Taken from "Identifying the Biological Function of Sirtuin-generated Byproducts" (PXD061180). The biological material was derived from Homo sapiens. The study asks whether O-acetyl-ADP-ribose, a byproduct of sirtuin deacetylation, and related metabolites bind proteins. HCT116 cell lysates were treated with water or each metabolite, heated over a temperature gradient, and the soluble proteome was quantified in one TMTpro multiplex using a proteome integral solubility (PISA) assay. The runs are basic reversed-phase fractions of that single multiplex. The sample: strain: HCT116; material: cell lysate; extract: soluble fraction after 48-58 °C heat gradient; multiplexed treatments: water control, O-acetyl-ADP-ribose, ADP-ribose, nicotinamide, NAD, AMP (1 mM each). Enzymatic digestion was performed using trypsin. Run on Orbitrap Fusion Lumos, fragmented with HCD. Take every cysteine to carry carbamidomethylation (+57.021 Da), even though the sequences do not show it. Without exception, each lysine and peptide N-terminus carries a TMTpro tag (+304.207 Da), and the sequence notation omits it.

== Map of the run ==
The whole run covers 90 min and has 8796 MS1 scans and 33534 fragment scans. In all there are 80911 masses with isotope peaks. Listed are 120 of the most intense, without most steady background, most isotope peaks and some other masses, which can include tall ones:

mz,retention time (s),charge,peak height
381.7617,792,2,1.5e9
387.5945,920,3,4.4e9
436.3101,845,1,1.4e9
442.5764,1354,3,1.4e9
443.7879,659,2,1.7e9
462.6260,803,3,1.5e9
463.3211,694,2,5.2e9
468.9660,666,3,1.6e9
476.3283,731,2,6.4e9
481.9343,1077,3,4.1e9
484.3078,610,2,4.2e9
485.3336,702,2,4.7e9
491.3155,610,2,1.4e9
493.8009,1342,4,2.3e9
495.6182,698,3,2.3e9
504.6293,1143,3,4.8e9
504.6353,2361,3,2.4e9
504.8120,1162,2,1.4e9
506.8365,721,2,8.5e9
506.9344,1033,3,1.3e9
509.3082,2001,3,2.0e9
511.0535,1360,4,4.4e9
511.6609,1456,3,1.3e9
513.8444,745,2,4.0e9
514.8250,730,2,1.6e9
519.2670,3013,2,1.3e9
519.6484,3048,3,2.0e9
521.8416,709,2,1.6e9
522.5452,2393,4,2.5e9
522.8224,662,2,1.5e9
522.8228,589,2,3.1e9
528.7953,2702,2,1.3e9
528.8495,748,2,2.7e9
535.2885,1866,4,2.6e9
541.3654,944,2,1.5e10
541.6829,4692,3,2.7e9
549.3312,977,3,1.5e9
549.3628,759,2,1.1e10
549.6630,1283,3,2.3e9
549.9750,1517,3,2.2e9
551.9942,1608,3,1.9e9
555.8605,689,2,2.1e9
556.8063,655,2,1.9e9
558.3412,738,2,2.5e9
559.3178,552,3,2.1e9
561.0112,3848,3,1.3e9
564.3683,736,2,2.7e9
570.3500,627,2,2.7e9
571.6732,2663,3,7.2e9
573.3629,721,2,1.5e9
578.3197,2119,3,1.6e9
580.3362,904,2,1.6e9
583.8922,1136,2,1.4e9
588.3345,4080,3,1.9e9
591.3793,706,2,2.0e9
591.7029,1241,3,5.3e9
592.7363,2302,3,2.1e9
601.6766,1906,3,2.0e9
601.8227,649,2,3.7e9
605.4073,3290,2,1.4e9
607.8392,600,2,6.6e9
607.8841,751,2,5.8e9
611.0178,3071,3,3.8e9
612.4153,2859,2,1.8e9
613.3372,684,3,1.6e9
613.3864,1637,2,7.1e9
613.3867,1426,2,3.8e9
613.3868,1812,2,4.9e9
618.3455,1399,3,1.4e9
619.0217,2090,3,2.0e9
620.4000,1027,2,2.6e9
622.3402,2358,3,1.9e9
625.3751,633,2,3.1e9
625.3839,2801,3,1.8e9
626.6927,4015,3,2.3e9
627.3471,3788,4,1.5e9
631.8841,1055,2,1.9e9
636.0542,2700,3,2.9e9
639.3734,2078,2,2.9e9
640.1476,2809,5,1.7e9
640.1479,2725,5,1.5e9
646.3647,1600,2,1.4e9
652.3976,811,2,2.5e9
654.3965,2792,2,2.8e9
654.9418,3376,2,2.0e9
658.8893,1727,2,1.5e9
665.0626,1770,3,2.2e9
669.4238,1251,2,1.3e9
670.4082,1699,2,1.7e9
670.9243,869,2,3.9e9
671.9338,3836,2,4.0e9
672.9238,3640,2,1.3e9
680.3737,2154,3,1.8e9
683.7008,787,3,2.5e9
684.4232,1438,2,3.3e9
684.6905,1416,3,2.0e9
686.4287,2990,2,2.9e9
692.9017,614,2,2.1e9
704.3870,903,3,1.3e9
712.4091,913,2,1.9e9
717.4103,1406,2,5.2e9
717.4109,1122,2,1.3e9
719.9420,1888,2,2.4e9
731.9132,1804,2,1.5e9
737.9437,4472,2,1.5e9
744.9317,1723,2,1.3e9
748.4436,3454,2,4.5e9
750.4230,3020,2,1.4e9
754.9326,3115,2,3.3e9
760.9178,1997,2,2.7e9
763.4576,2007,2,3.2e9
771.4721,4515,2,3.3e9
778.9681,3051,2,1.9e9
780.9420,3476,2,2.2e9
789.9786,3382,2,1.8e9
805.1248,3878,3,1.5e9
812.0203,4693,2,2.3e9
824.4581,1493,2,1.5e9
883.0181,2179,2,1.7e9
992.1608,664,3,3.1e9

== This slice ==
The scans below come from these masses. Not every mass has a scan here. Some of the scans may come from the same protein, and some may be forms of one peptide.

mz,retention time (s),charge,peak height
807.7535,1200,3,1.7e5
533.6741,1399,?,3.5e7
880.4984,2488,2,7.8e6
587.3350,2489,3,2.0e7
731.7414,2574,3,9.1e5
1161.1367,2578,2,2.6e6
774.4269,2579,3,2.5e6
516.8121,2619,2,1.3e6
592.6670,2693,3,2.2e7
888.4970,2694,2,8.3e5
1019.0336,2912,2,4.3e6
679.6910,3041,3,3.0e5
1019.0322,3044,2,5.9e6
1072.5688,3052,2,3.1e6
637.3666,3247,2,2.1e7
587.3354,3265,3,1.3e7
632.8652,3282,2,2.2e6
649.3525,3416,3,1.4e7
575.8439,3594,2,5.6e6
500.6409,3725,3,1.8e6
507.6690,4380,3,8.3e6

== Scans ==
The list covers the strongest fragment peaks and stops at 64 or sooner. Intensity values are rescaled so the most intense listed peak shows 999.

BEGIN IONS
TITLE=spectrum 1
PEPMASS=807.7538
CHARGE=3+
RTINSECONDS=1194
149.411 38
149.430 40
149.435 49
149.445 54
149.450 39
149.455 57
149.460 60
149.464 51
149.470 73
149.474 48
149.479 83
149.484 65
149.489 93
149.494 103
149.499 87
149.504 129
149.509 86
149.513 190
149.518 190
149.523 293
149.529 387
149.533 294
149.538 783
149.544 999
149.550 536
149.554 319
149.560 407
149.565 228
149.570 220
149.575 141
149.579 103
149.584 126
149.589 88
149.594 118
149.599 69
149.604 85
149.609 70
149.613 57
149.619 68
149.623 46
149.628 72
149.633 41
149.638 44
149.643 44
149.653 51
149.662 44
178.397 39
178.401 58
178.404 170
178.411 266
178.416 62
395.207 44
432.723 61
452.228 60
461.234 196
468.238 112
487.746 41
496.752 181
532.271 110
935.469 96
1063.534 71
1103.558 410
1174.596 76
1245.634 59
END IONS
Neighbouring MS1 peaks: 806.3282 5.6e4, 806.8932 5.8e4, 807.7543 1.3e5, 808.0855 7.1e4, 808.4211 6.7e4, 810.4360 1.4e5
ID: ADSGTAGGAALAAPAPGPGSGGPGPR
Probability correct: 0.60
From: Protein phosphatase 1 regulatory subunit 14B (PPP1R14B, Q96C90), if the peptide is right
Annotated peaks: y11+ (935.469); y11++ (468.238); y13+ (1103.558); y14+ (1174.596); y15+ (1245.634); b10+ (1063.534)

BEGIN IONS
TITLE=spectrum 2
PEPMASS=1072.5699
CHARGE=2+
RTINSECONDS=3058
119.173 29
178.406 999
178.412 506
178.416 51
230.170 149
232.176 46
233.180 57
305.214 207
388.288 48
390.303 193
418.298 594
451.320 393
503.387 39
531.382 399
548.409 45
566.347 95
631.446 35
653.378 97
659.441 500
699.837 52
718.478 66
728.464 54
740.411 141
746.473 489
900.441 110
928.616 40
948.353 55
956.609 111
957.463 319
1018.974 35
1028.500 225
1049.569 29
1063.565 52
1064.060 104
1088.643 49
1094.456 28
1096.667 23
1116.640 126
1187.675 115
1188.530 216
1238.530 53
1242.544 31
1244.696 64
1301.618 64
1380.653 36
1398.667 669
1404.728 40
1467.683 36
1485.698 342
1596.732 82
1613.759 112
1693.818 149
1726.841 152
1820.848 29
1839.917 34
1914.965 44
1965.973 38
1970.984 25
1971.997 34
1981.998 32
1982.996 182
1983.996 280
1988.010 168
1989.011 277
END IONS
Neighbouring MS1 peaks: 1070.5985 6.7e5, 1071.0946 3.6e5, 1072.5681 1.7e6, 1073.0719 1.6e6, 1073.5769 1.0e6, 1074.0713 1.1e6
ID: LLQSPLCAGCSSDK
Probability correct: 0.99
From: Anaphase-promoting complex subunit 2 (ANAPC2, Q9UJX6)
Annotated peaks: y1+ (451.320); y2+ (566.347); y3+ (653.378); y4+ (740.411); y5+ (900.441); y6+ (957.463); y7+ (1028.500); y8+ (1188.530); y9+ (1301.618); y10+ (1398.667); y10++ (699.837); y11+ (1485.698); y12+ (1613.759); y13+ (1726.841); b1+ (418.298); b2+ (531.382); b3+ (659.441); b4+ (746.473); b6+ (956.609); b7+ (1116.640); b8+ (1187.675); b9+ (1244.696); b10+ (1404.728); b13+ (1693.818); y10-H2O+ (1380.653); y11-H2O+ (1467.683); y12-NH3+ (1596.732); b4-H2O+ (728.464); a1+ (390.303); a2+ (503.387); a3+ (631.446); a4+ (718.478); a6+ (928.616); a7+ (1088.643); p-H2O++ (1063.565); p-NH3++ (1064.060); intact tag (305.214)

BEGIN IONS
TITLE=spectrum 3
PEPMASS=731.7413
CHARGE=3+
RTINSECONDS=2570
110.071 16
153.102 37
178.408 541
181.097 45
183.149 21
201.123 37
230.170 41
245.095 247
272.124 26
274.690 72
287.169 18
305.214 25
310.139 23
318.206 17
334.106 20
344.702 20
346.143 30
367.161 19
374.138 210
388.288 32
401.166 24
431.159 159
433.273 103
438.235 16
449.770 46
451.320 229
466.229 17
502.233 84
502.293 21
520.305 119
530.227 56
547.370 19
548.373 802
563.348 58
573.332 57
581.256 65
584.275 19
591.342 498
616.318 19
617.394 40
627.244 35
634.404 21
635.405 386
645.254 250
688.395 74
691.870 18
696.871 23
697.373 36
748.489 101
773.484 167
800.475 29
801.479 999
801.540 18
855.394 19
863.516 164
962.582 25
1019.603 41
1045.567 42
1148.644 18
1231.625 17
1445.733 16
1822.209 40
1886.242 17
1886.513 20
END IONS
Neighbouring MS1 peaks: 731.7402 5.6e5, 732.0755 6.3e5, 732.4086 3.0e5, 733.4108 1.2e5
ID: QSAPLPM(+15.99)EGVDISPK
Probability correct: 0.99
From: Peptidyl-prolyl cis-trans isomerase FKBP4 (FKBP4, Q02790)
Annotated peaks: y1+ (451.320); y2+ (548.373); y2++ (274.690); y3+ (635.405); y3++ (318.206); y4+ (748.489); y5+ (863.516); y6+ (962.582); y7+ (1019.603); y8+ (1148.644); y10++ (696.871); b1+ (433.273); b2+ (520.305); b3+ (591.342); b4+ (688.395); b5+ (801.479); b7+ (1045.567); b9+ (1231.625); b11+ (1445.733); y3-H2O+ (617.394); b2-H2O+ (502.293); b3-H2O+ (573.332); a3+ (563.348); a5+ (773.484); internal IS (201.123); internal PM(+15.99) (245.095); internal GVD (272.124); internal M(+15.99)EG (334.106); internal PM(+15.99)E (374.138); internal EGVD (401.166); internal PM(+15.99)EG (431.159); internal PM(+15.99)EGV (530.227); internal PLPM(+15.99)E (584.275); internal PM(+15.99)EGVD (645.254); intact tag (305.214); y10++ M+1 (697.373)

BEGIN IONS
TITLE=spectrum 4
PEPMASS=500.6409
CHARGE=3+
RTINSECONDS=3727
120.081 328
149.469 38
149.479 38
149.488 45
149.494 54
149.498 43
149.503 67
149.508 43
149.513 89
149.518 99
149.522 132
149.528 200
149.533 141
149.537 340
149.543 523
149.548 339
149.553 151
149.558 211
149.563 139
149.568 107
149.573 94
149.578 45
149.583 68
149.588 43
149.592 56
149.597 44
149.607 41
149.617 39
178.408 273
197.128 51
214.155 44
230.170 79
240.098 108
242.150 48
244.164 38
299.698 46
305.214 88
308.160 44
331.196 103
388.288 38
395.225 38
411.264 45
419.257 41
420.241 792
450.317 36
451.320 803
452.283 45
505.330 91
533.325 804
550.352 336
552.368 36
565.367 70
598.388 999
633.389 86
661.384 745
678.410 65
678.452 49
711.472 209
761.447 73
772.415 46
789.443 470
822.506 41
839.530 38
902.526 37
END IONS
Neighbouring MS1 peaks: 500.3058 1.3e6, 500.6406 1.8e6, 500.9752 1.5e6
ID: DLQQLFK
Probability correct: 0.99
From: Histone-lysine N-methyltransferase 2D (KMT2D, O14686)
Annotated peaks: y1+ (451.320); y2+ (598.388); y2++ (299.698); y3+ (711.472); y4+ (839.530); b1+ (420.241); b2+ (533.325); b3+ (661.384); b4+ (789.443); b5+ (902.526); y4-NH3+ (822.506); b4-NH3+ (772.415); a2+ (505.330); a3+ (633.389); a4+ (761.447); internal LQ-CO (214.155); internal LQ (242.150); immonium F (120.081); intact tag (305.214)

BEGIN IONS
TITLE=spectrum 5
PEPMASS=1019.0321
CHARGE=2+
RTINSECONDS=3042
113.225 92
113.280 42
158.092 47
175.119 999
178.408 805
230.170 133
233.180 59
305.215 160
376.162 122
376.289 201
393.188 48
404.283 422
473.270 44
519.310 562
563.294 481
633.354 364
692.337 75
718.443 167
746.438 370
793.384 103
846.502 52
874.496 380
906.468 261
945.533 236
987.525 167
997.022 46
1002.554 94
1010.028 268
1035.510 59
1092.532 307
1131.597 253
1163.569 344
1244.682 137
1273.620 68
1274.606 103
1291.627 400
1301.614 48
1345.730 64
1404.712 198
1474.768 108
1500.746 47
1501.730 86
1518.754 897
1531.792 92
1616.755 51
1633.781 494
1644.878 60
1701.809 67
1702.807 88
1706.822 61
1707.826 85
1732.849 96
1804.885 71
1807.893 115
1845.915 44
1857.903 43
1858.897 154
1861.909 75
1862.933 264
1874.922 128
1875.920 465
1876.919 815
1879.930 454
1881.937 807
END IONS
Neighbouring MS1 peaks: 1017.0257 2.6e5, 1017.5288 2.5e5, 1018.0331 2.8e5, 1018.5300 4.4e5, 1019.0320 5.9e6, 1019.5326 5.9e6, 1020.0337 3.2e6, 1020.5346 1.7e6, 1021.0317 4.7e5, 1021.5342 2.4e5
ID: VDNIQAGELTEGIW(+31.99)R
Probability correct: 0.90
From: FACT complex subunit SSRP1 (SSRP1, Q08945)
Annotated peaks: y1+ (175.119); y2+ (393.188); y4+ (563.294); y5+ (692.337); y6+ (793.384); y7+ (906.468); y8+ (1035.510); y9+ (1092.532); y10+ (1163.569); y11+ (1291.627); y12+ (1404.712); y13+ (1518.754); y14+ (1633.781); b1+ (404.283); b2+ (519.310); b3+ (633.354); b4+ (746.438); b5+ (874.496); b6+ (945.533); b7+ (1002.554); b8+ (1131.597); b9+ (1244.682); b10+ (1345.730); b11+ (1474.768); b12+ (1531.792); b13+ (1644.878); b14+ (1862.933); y1-NH3+ (158.092); y2-NH3+ (376.162); y11-H2O+ (1273.620); y11-NH3+ (1274.606); y13-H2O+ (1500.746); y13-NH3+ (1501.730); y14-NH3+ (1616.755); b14-NH3+ (1845.915); a1+ (376.289); a4+ (718.443); a5+ (846.502); p-H2O++ (1010.028); intact tag (305.215)

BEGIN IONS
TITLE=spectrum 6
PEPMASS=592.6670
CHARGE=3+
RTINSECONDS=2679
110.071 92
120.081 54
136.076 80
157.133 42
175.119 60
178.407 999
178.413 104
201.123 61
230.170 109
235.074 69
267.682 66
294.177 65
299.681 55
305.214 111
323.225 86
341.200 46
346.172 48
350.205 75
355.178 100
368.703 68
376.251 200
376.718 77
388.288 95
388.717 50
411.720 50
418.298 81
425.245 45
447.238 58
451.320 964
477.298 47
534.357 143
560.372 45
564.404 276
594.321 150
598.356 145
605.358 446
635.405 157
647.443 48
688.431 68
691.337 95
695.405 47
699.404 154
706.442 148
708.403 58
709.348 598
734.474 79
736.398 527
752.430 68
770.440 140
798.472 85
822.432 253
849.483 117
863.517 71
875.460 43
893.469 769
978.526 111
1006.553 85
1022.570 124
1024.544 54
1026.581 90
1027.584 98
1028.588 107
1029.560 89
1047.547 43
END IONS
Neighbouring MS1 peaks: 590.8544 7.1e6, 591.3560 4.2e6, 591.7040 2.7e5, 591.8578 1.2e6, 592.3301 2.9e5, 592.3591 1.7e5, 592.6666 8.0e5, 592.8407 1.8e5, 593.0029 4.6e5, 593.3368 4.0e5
ID: AW(+31.99)DIAIATM(+15.99)K
Probability correct: 0.90
From: Peptidyl-prolyl cis-trans isomerase FKBP4 (FKBP4, Q02790)
Annotated peaks: y1+ (451.320); y2+ (598.356); y2++ (299.681); y3+ (699.404); y3++ (350.205); y4+ (770.440); b1+ (376.251); b2+ (594.321); b3+ (709.348); b4+ (822.432); b5+ (893.469); b6+ (1006.553); y2-CH4SO+ (534.357); y2-CH4SO++ (267.682); y3-CH4SO+ (635.405); y3-H2O++ (341.200); y4-CH4SO+ (706.442); y4-H2O+ (752.430); y4-H2O++ (376.718); b3-H2O+ (691.337); b5-H2O+ (875.460); intact tag (305.214)

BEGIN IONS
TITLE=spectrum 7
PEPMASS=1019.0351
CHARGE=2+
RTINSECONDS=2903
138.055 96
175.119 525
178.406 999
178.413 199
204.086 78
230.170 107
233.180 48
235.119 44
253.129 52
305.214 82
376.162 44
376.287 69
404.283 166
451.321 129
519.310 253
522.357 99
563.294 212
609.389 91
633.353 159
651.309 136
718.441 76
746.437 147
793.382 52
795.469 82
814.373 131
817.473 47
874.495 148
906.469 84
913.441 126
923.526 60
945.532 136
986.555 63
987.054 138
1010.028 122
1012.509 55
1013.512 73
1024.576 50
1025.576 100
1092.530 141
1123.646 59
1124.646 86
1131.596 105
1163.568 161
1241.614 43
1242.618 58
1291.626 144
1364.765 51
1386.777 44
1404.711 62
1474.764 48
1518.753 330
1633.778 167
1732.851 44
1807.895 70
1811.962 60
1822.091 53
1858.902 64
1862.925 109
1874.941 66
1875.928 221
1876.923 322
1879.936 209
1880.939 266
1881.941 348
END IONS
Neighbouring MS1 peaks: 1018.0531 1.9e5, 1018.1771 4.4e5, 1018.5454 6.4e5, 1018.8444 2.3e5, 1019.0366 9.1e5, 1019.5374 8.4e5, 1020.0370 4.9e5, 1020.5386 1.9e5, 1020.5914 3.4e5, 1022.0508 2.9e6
The same precursor as scan 5, but 2 min earlier. Recurring here: that scan's y6+, y7+, y9+, y10+, y11+, y12+, y13+ and y14+.
ID: VDNIQAGELTEGIW(+31.99)R
Probability correct: 0.90
From: FACT complex subunit SSRP1 (SSRP1, Q08945)
Annotated peaks: y1+ (175.119); y4+ (563.294); y6+ (793.382); y7+ (906.469); y9+ (1092.530); y10+ (1163.568); y11+ (1291.626); y12+ (1404.711); y13+ (1518.753); y14+ (1633.778); b1+ (404.283); b2+ (519.310); b3+ (633.353); b4+ (746.437); b5+ (874.495); b6+ (945.532); b8+ (1131.596); b11+ (1474.764); y2-NH3+ (376.162); a1+ (376.287); a4+ (718.441); p-H2O++ (1010.028); intact tag (305.214)

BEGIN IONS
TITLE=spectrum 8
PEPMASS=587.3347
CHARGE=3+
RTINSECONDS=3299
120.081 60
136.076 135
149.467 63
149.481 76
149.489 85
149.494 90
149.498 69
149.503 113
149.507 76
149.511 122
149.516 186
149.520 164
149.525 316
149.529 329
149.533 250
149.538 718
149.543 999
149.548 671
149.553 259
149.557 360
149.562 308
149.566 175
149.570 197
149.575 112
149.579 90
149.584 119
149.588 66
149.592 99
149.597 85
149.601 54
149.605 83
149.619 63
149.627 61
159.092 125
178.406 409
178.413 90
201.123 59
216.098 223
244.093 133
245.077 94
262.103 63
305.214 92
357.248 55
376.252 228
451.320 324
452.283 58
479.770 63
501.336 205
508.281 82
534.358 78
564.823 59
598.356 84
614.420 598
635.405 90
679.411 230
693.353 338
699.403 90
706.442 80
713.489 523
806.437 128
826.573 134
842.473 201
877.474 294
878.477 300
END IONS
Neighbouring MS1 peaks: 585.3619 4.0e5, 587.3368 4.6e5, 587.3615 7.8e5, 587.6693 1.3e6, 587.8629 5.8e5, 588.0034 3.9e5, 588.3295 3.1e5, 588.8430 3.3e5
ID: AW(+15.99)DIAIATM(+15.99)K
Probability correct: 0.40
From: Peptidyl-prolyl cis-trans isomerase FKBP4 (FKBP4, Q02790), if the peptide is right
Annotated peaks: y1+ (451.320); y2+ (598.356); y3+ (699.403); b1+ (376.252); b3+ (693.353); b4+ (806.437); b5+ (877.474); y2-CH4SO+ (534.358); y3-CH4SO+ (635.405); y4-CH4SO+ (706.442); immonium W (159.092); intact tag (305.214); b5+ M+1 (878.477)

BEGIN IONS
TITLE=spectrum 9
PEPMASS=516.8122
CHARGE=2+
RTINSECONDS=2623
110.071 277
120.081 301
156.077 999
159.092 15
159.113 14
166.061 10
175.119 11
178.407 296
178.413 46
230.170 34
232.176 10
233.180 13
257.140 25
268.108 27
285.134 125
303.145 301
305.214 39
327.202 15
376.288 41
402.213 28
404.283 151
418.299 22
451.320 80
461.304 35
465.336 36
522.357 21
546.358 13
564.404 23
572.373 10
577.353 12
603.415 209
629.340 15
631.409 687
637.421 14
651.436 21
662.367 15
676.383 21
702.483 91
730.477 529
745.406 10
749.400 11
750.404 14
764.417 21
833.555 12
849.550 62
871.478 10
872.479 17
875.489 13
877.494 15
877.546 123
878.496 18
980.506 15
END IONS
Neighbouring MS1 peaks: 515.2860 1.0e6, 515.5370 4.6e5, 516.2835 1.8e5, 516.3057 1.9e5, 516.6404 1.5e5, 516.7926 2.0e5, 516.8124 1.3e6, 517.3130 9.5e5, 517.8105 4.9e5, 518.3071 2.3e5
ID: VGGLVFH
Probability correct: 0.90
From: Histone-lysine N-methyltransferase 2D (KMT2D, O14686)
Annotated peaks: y1+ (156.077); y2+ (303.145); y3+ (402.213); y6+ (629.340); b1+ (404.283); b2+ (461.304); b4+ (631.409); b5+ (730.477); b6+ (877.546); y2-H2O+ (285.134); a1+ (376.288); a4+ (603.415); a5+ (702.483); a6+ (849.550); internal GGLV (327.202); immonium H (110.071); immonium F (120.081); intact tag (305.214)

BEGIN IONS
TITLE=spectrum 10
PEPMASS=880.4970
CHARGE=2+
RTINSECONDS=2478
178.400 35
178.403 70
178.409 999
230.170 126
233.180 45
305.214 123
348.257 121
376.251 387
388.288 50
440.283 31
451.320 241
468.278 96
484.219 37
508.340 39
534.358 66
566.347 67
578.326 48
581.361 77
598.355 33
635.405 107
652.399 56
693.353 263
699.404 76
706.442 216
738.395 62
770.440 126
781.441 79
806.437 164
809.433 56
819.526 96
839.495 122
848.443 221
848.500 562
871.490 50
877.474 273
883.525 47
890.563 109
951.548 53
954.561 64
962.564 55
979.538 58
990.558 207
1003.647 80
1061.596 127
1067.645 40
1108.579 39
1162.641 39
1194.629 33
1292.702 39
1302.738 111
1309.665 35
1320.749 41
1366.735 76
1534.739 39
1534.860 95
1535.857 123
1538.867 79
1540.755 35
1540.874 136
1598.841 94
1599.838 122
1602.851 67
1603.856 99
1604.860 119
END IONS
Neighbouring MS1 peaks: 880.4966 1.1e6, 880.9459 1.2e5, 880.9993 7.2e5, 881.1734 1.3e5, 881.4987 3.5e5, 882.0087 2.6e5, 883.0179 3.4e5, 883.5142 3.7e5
Against scan 6, this peptide measures about 16.00 Da lighter. The peaks in common include that scan's b1+, y1+, y2+, y3+ and y4+. Shifted by that mass: scan 6's b2+ to 578.326, b3+ to 693.353, b4+ to 806.437, b5+ to 877.474, b6+ to 990.558.
ID: AW(+15.99)DIAIATM(+15.99)K
Probability correct: 0.90
From: Peptidyl-prolyl cis-trans isomerase FKBP4 (FKBP4, Q02790)
Annotated peaks: y1+ (451.320); y2+ (598.355); y3+ (699.404); y4+ (770.440); y5+ (883.525); y6+ (954.561); y7+ (1067.645); b1+ (376.251); b2+ (578.326); b3+ (693.353); b4+ (806.437); b5+ (877.474); b6+ (990.558); b7+ (1061.596); b8+ (1162.641); y2-CH4SO+ (534.358); y3-CH4SO+ (635.405); y4-CH4SO+ (706.442); y5-CH4SO+ (819.526); y6-CH4SO+ (890.563); y7-CH4SO+ (1003.647); y9-CH4SO+ (1320.749); y9-H2O+ (1366.735); a1+ (348.257); a6+ (962.564); p-CH4SO++ (848.500); p-H2O++ (871.490); intact tag (305.214)

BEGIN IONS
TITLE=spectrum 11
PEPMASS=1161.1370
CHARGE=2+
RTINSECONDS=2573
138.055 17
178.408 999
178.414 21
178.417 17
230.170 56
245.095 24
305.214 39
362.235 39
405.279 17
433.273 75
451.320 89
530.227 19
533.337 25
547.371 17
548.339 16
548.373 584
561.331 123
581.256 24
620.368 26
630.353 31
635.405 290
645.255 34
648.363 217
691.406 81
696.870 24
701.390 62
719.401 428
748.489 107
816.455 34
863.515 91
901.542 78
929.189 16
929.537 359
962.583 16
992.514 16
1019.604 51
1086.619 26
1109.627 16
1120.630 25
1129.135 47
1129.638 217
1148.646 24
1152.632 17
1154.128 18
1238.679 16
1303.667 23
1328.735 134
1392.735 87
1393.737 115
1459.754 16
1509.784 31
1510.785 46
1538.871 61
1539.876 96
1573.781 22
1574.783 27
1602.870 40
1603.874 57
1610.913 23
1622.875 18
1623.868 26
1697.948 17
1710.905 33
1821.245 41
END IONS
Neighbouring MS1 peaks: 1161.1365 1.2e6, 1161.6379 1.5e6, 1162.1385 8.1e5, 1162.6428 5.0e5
Compared with scan 3, this peptide measures about 128.06 Da heavier. Recurring here: scan 3's y2+, y3+, y4+, y5+, y6+, y7+, y8+ and y10++. Moved by the same mass: scan 3's b1+ to 561.331 (b3+ here), b2+ to 648.363 (b4+ here), b3+ to 719.401 (b5+ here), b4+ to 816.455 (b6+ here), b5+ to 929.537 (b7+ here).
ID: GAQSAPLPM(+15.99)EGVDISPK
Probability correct: 0.98
From: Peptidyl-prolyl cis-trans isomerase FKBP4 (FKBP4, Q02790)
Annotated peaks: y1+ (451.320); y2+ (548.373); y3+ (635.405); y4+ (748.489); y5+ (863.515); y6+ (962.583); y7+ (1019.604); y8+ (1148.646); y10+ (1392.735); y10++ (696.870); y12+ (1602.870); b1+ (362.235); b2+ (433.273); b3+ (561.331); b4+ (648.363); b5+ (719.401); b6+ (816.455); b7+ (929.537); b13+ (1573.781); y10-CH4SO+ (1328.735); y12-CH4SO+ (1538.871); b4-H2O+ (630.353); b5-H2O+ (701.390); b9-CH4SO+ (1109.627); b13-CH4SO+ (1509.784); b14-CH4SO+ (1622.875); a2+ (405.279); a3+ (533.337); a4+ (620.368); a5+ (691.406); a7+ (901.542); p-CH4SO++ (1129.135); p-NH3++ (1152.632); internal PM(+15.99) (245.095); internal PM(+15.99)EGV (530.227); internal PM(+15.99)EGVD (645.255); intact tag (305.214); y10+ M+1 (1393.737); b13-CH4SO+ M+1 (1510.785); y12-CH4SO+ M+1 (1539.876); b13+ M+1 (1574.783); y12+ M+1 (1603.874); b14-CH4SO+ M+1 (1623.868)

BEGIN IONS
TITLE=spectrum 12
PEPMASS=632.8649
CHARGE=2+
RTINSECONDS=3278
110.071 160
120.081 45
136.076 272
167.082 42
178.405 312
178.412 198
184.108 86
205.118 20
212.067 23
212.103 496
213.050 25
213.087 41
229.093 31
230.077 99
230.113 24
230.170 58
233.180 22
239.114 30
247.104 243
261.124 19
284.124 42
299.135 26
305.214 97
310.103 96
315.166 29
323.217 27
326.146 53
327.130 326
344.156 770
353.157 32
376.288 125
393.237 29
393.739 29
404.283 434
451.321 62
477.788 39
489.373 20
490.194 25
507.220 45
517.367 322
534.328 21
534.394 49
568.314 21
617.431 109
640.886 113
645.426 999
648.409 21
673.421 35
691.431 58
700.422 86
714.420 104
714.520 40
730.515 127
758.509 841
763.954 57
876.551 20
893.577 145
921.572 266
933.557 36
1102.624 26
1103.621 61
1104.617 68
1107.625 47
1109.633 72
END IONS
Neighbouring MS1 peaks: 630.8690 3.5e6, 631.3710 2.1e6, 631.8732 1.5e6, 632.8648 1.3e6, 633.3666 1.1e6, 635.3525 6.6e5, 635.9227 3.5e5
ID: VLQLYPNN
Probability correct: 0.99
From: Peptidyl-prolyl cis-trans isomerase FKBP4 (FKBP4, Q02790)
Annotated peaks: y2+ (247.104); y3+ (344.156); y4+ (507.220); b1+ (404.283); b2+ (517.367); b3+ (645.426); b4+ (758.509); b5+ (921.572); y2-H2O+ (229.093); y2-NH3+ (230.077); y3-H2O+ (326.146); y3-NH3+ (327.130); y4-NH3+ (490.194); a1+ (376.288); a2+ (489.373); a3+ (617.431); a4+ (730.515); a5+ (893.577); internal PN-CO (184.108); internal PN (212.103); internal YP (261.124); immonium Y (136.076); intact tag (305.214)

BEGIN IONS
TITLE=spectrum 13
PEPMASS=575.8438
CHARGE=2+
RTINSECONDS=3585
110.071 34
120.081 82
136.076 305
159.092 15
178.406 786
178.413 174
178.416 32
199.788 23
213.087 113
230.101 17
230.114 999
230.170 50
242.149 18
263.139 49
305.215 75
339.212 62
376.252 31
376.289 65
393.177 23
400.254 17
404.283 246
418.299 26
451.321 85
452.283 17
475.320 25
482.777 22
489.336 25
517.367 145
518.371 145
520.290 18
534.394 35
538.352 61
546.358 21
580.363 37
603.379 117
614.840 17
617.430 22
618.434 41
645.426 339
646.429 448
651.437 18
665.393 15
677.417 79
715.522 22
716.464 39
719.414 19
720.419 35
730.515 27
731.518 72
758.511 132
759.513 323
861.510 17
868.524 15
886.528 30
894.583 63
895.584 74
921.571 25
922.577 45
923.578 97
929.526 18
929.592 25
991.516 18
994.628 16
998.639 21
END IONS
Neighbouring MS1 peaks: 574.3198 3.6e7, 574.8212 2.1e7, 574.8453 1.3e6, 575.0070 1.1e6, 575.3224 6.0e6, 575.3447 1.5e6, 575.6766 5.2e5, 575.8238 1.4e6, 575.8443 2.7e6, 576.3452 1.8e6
Relative to scan 12, the neutral mass is about 114.04 Da lighter. The peaks in common include scan 12's b1+, b2+, b3+, b4+ and b5+. Shifted by that mass: that scan's y3+ to 230.114 (y2+ here), y4+ to 393.177 (y3+ here).
ID: VLQLYPN
Probability correct: 0.90
From: Peptidyl-prolyl cis-trans isomerase FKBP4 (FKBP4, Q02790)
Annotated peaks: y2+ (230.114); y3+ (393.177); b1+ (404.283); b2+ (517.367); b3+ (645.426); b4+ (758.511); b5+ (921.571); y2-NH3+ (213.087); a1+ (376.289); a3+ (617.430); a4+ (730.515); immonium Y (136.076); intact tag (305.215)

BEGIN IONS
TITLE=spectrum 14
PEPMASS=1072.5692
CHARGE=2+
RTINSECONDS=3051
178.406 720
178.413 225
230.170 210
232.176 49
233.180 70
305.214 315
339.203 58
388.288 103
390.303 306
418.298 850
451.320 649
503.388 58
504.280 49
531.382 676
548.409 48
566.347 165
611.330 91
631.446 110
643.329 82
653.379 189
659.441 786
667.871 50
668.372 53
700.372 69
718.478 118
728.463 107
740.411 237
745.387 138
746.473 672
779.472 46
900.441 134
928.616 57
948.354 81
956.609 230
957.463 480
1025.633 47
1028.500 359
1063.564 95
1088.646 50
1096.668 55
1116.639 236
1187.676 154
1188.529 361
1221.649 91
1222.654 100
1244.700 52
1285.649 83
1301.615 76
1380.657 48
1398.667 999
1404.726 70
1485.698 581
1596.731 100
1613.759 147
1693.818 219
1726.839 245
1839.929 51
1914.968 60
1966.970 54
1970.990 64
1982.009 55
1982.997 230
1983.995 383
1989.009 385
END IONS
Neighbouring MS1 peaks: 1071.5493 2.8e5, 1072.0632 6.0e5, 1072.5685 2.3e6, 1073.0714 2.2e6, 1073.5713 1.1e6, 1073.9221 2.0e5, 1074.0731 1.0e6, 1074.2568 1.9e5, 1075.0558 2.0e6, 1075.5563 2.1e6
Same precursor as scan 2 and at about the same time. The peaks in common include that scan's y6+, y7+, y8+, y9+, y10+, y11+, y12+ and y13+.
ID: LLQSPLCAGCSSDK
Probability correct: 0.99
From: Anaphase-promoting complex subunit 2 (ANAPC2, Q9UJX6)
Annotated peaks: y1+ (451.320); y2+ (566.347); y3+ (653.379); y4+ (740.411); y5+ (900.441); y6+ (957.463); y7+ (1028.500); y8+ (1188.529); y9+ (1301.615); y10+ (1398.667); y11+ (1485.698); y12+ (1613.759); y13+ (1726.839); b1+ (418.298); b2+ (531.382); b3+ (659.441); b4+ (746.473); b6+ (956.609); b7+ (1116.639); b8+ (1187.676); b9+ (1244.700); b10+ (1404.726); b13+ (1693.818); y10-H2O+ (1380.657); y12-NH3+ (1596.731); b4-H2O+ (728.463); a1+ (390.303); a2+ (503.388); a3+ (631.446); a4+ (718.478); a6+ (928.616); a7+ (1088.646); p-H2O++ (1063.564); intact tag (305.214)

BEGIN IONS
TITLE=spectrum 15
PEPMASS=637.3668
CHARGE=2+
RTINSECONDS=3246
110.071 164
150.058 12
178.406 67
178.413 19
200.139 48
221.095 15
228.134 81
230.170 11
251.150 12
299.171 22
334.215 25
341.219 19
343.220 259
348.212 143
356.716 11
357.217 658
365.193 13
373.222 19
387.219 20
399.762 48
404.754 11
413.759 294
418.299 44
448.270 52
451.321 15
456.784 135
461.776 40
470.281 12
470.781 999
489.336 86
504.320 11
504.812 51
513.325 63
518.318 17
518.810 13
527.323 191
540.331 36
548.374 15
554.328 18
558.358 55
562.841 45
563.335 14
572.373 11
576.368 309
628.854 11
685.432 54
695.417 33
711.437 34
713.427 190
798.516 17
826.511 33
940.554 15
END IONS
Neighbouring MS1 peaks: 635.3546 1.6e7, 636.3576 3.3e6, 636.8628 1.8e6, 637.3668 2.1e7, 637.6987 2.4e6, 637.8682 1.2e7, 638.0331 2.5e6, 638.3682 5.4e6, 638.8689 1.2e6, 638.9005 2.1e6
ID: LASHLNLAM
Probability correct: 0.99
From: Peptidyl-prolyl cis-trans isomerase FKBP4 (FKBP4, Q02790)
Annotated peaks: y1+ (150.058); y2+ (221.095); b1+ (418.299); b2+ (489.336); b3+ (576.368); b4+ (713.427); b4++ (357.217); b5+ (826.511); b5++ (413.759); b6+ (940.554); b6++ (470.781); b7++ (527.323); b8++ (562.841); b3-H2O+ (558.358); b4-H2O+ (695.417); b4-H2O++ (348.212); b5-H2O++ (404.754); b6-H2O++ (461.776); b7-H2O++ (518.318); b7-NH3++ (518.810); b8-NH3++ (554.328); a3+ (548.374); a4+ (685.432); a5+ (798.516); p-NH3++ (628.854); internal LN-CO (200.139); internal LN (228.134); internal HL (251.150); internal NLA (299.171); internal LNL (341.219); internal HLN (365.193); immonium H (110.071)

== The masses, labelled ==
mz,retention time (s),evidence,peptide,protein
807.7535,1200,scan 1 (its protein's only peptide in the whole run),ADSGTAGGAALAAPAPGPGSGGPGPR (uncertain),"PPP1R14B, if the peptide is right (rests on one peptide)"
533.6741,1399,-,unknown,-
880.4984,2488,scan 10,AW(+15.99)DIAIATM(+15.99)K,FKBP4
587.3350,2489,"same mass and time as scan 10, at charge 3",AW(+15.99)DIAIATM(+15.99)K,FKBP4
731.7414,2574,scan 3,QSAPLPM(+15.99)EGVDISPK,FKBP4
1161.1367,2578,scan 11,GAQSAPLPM(+15.99)EGVDISPK,FKBP4
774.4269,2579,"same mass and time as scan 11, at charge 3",GAQSAPLPM(+15.99)EGVDISPK,FKBP4
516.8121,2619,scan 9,VGGLVFH,KMT2D
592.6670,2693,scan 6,AW(+31.99)DIAIATM(+15.99)K,FKBP4
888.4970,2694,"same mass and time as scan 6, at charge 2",AW(+31.99)DIAIATM(+15.99)K,FKBP4
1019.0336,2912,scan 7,VDNIQAGELTEGIW(+31.99)R,SSRP1
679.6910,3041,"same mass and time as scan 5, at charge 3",VDNIQAGELTEGIW(+31.99)R,SSRP1
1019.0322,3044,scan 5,VDNIQAGELTEGIW(+31.99)R,SSRP1
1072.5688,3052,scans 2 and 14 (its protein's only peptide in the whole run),LLQSPLCAGCSSDK,ANAPC2 (rests on one peptide)
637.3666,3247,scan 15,LASHLNLAM,FKBP4
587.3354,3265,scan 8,AW(+15.99)DIAIATM(+15.99)K (only a guess),"FKBP4, if the peptide is right"
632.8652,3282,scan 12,VLQLYPNN,FKBP4
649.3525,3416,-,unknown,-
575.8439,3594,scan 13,VLQLYPN,FKBP4
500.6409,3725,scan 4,DLQQLFK,KMT2D
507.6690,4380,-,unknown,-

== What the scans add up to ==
- Scans 3, 6, 10, 11, 12, 13 and 15: 6 peptides of Peptidyl-prolyl cis-trans isomerase FKBP4 (FKBP4, Q02790). These scans cover residues 12-28, 89-98, 319-327 and 379-386 of its 459 residues. Scan 8 may belong here too.
- Scans 4 and 9: 2 peptides of Histone-lysine N-methyltransferase 2D (KMT2D, O14686). These scans cover residues 1890-1896 and 5180-5186 of its 5537 residues.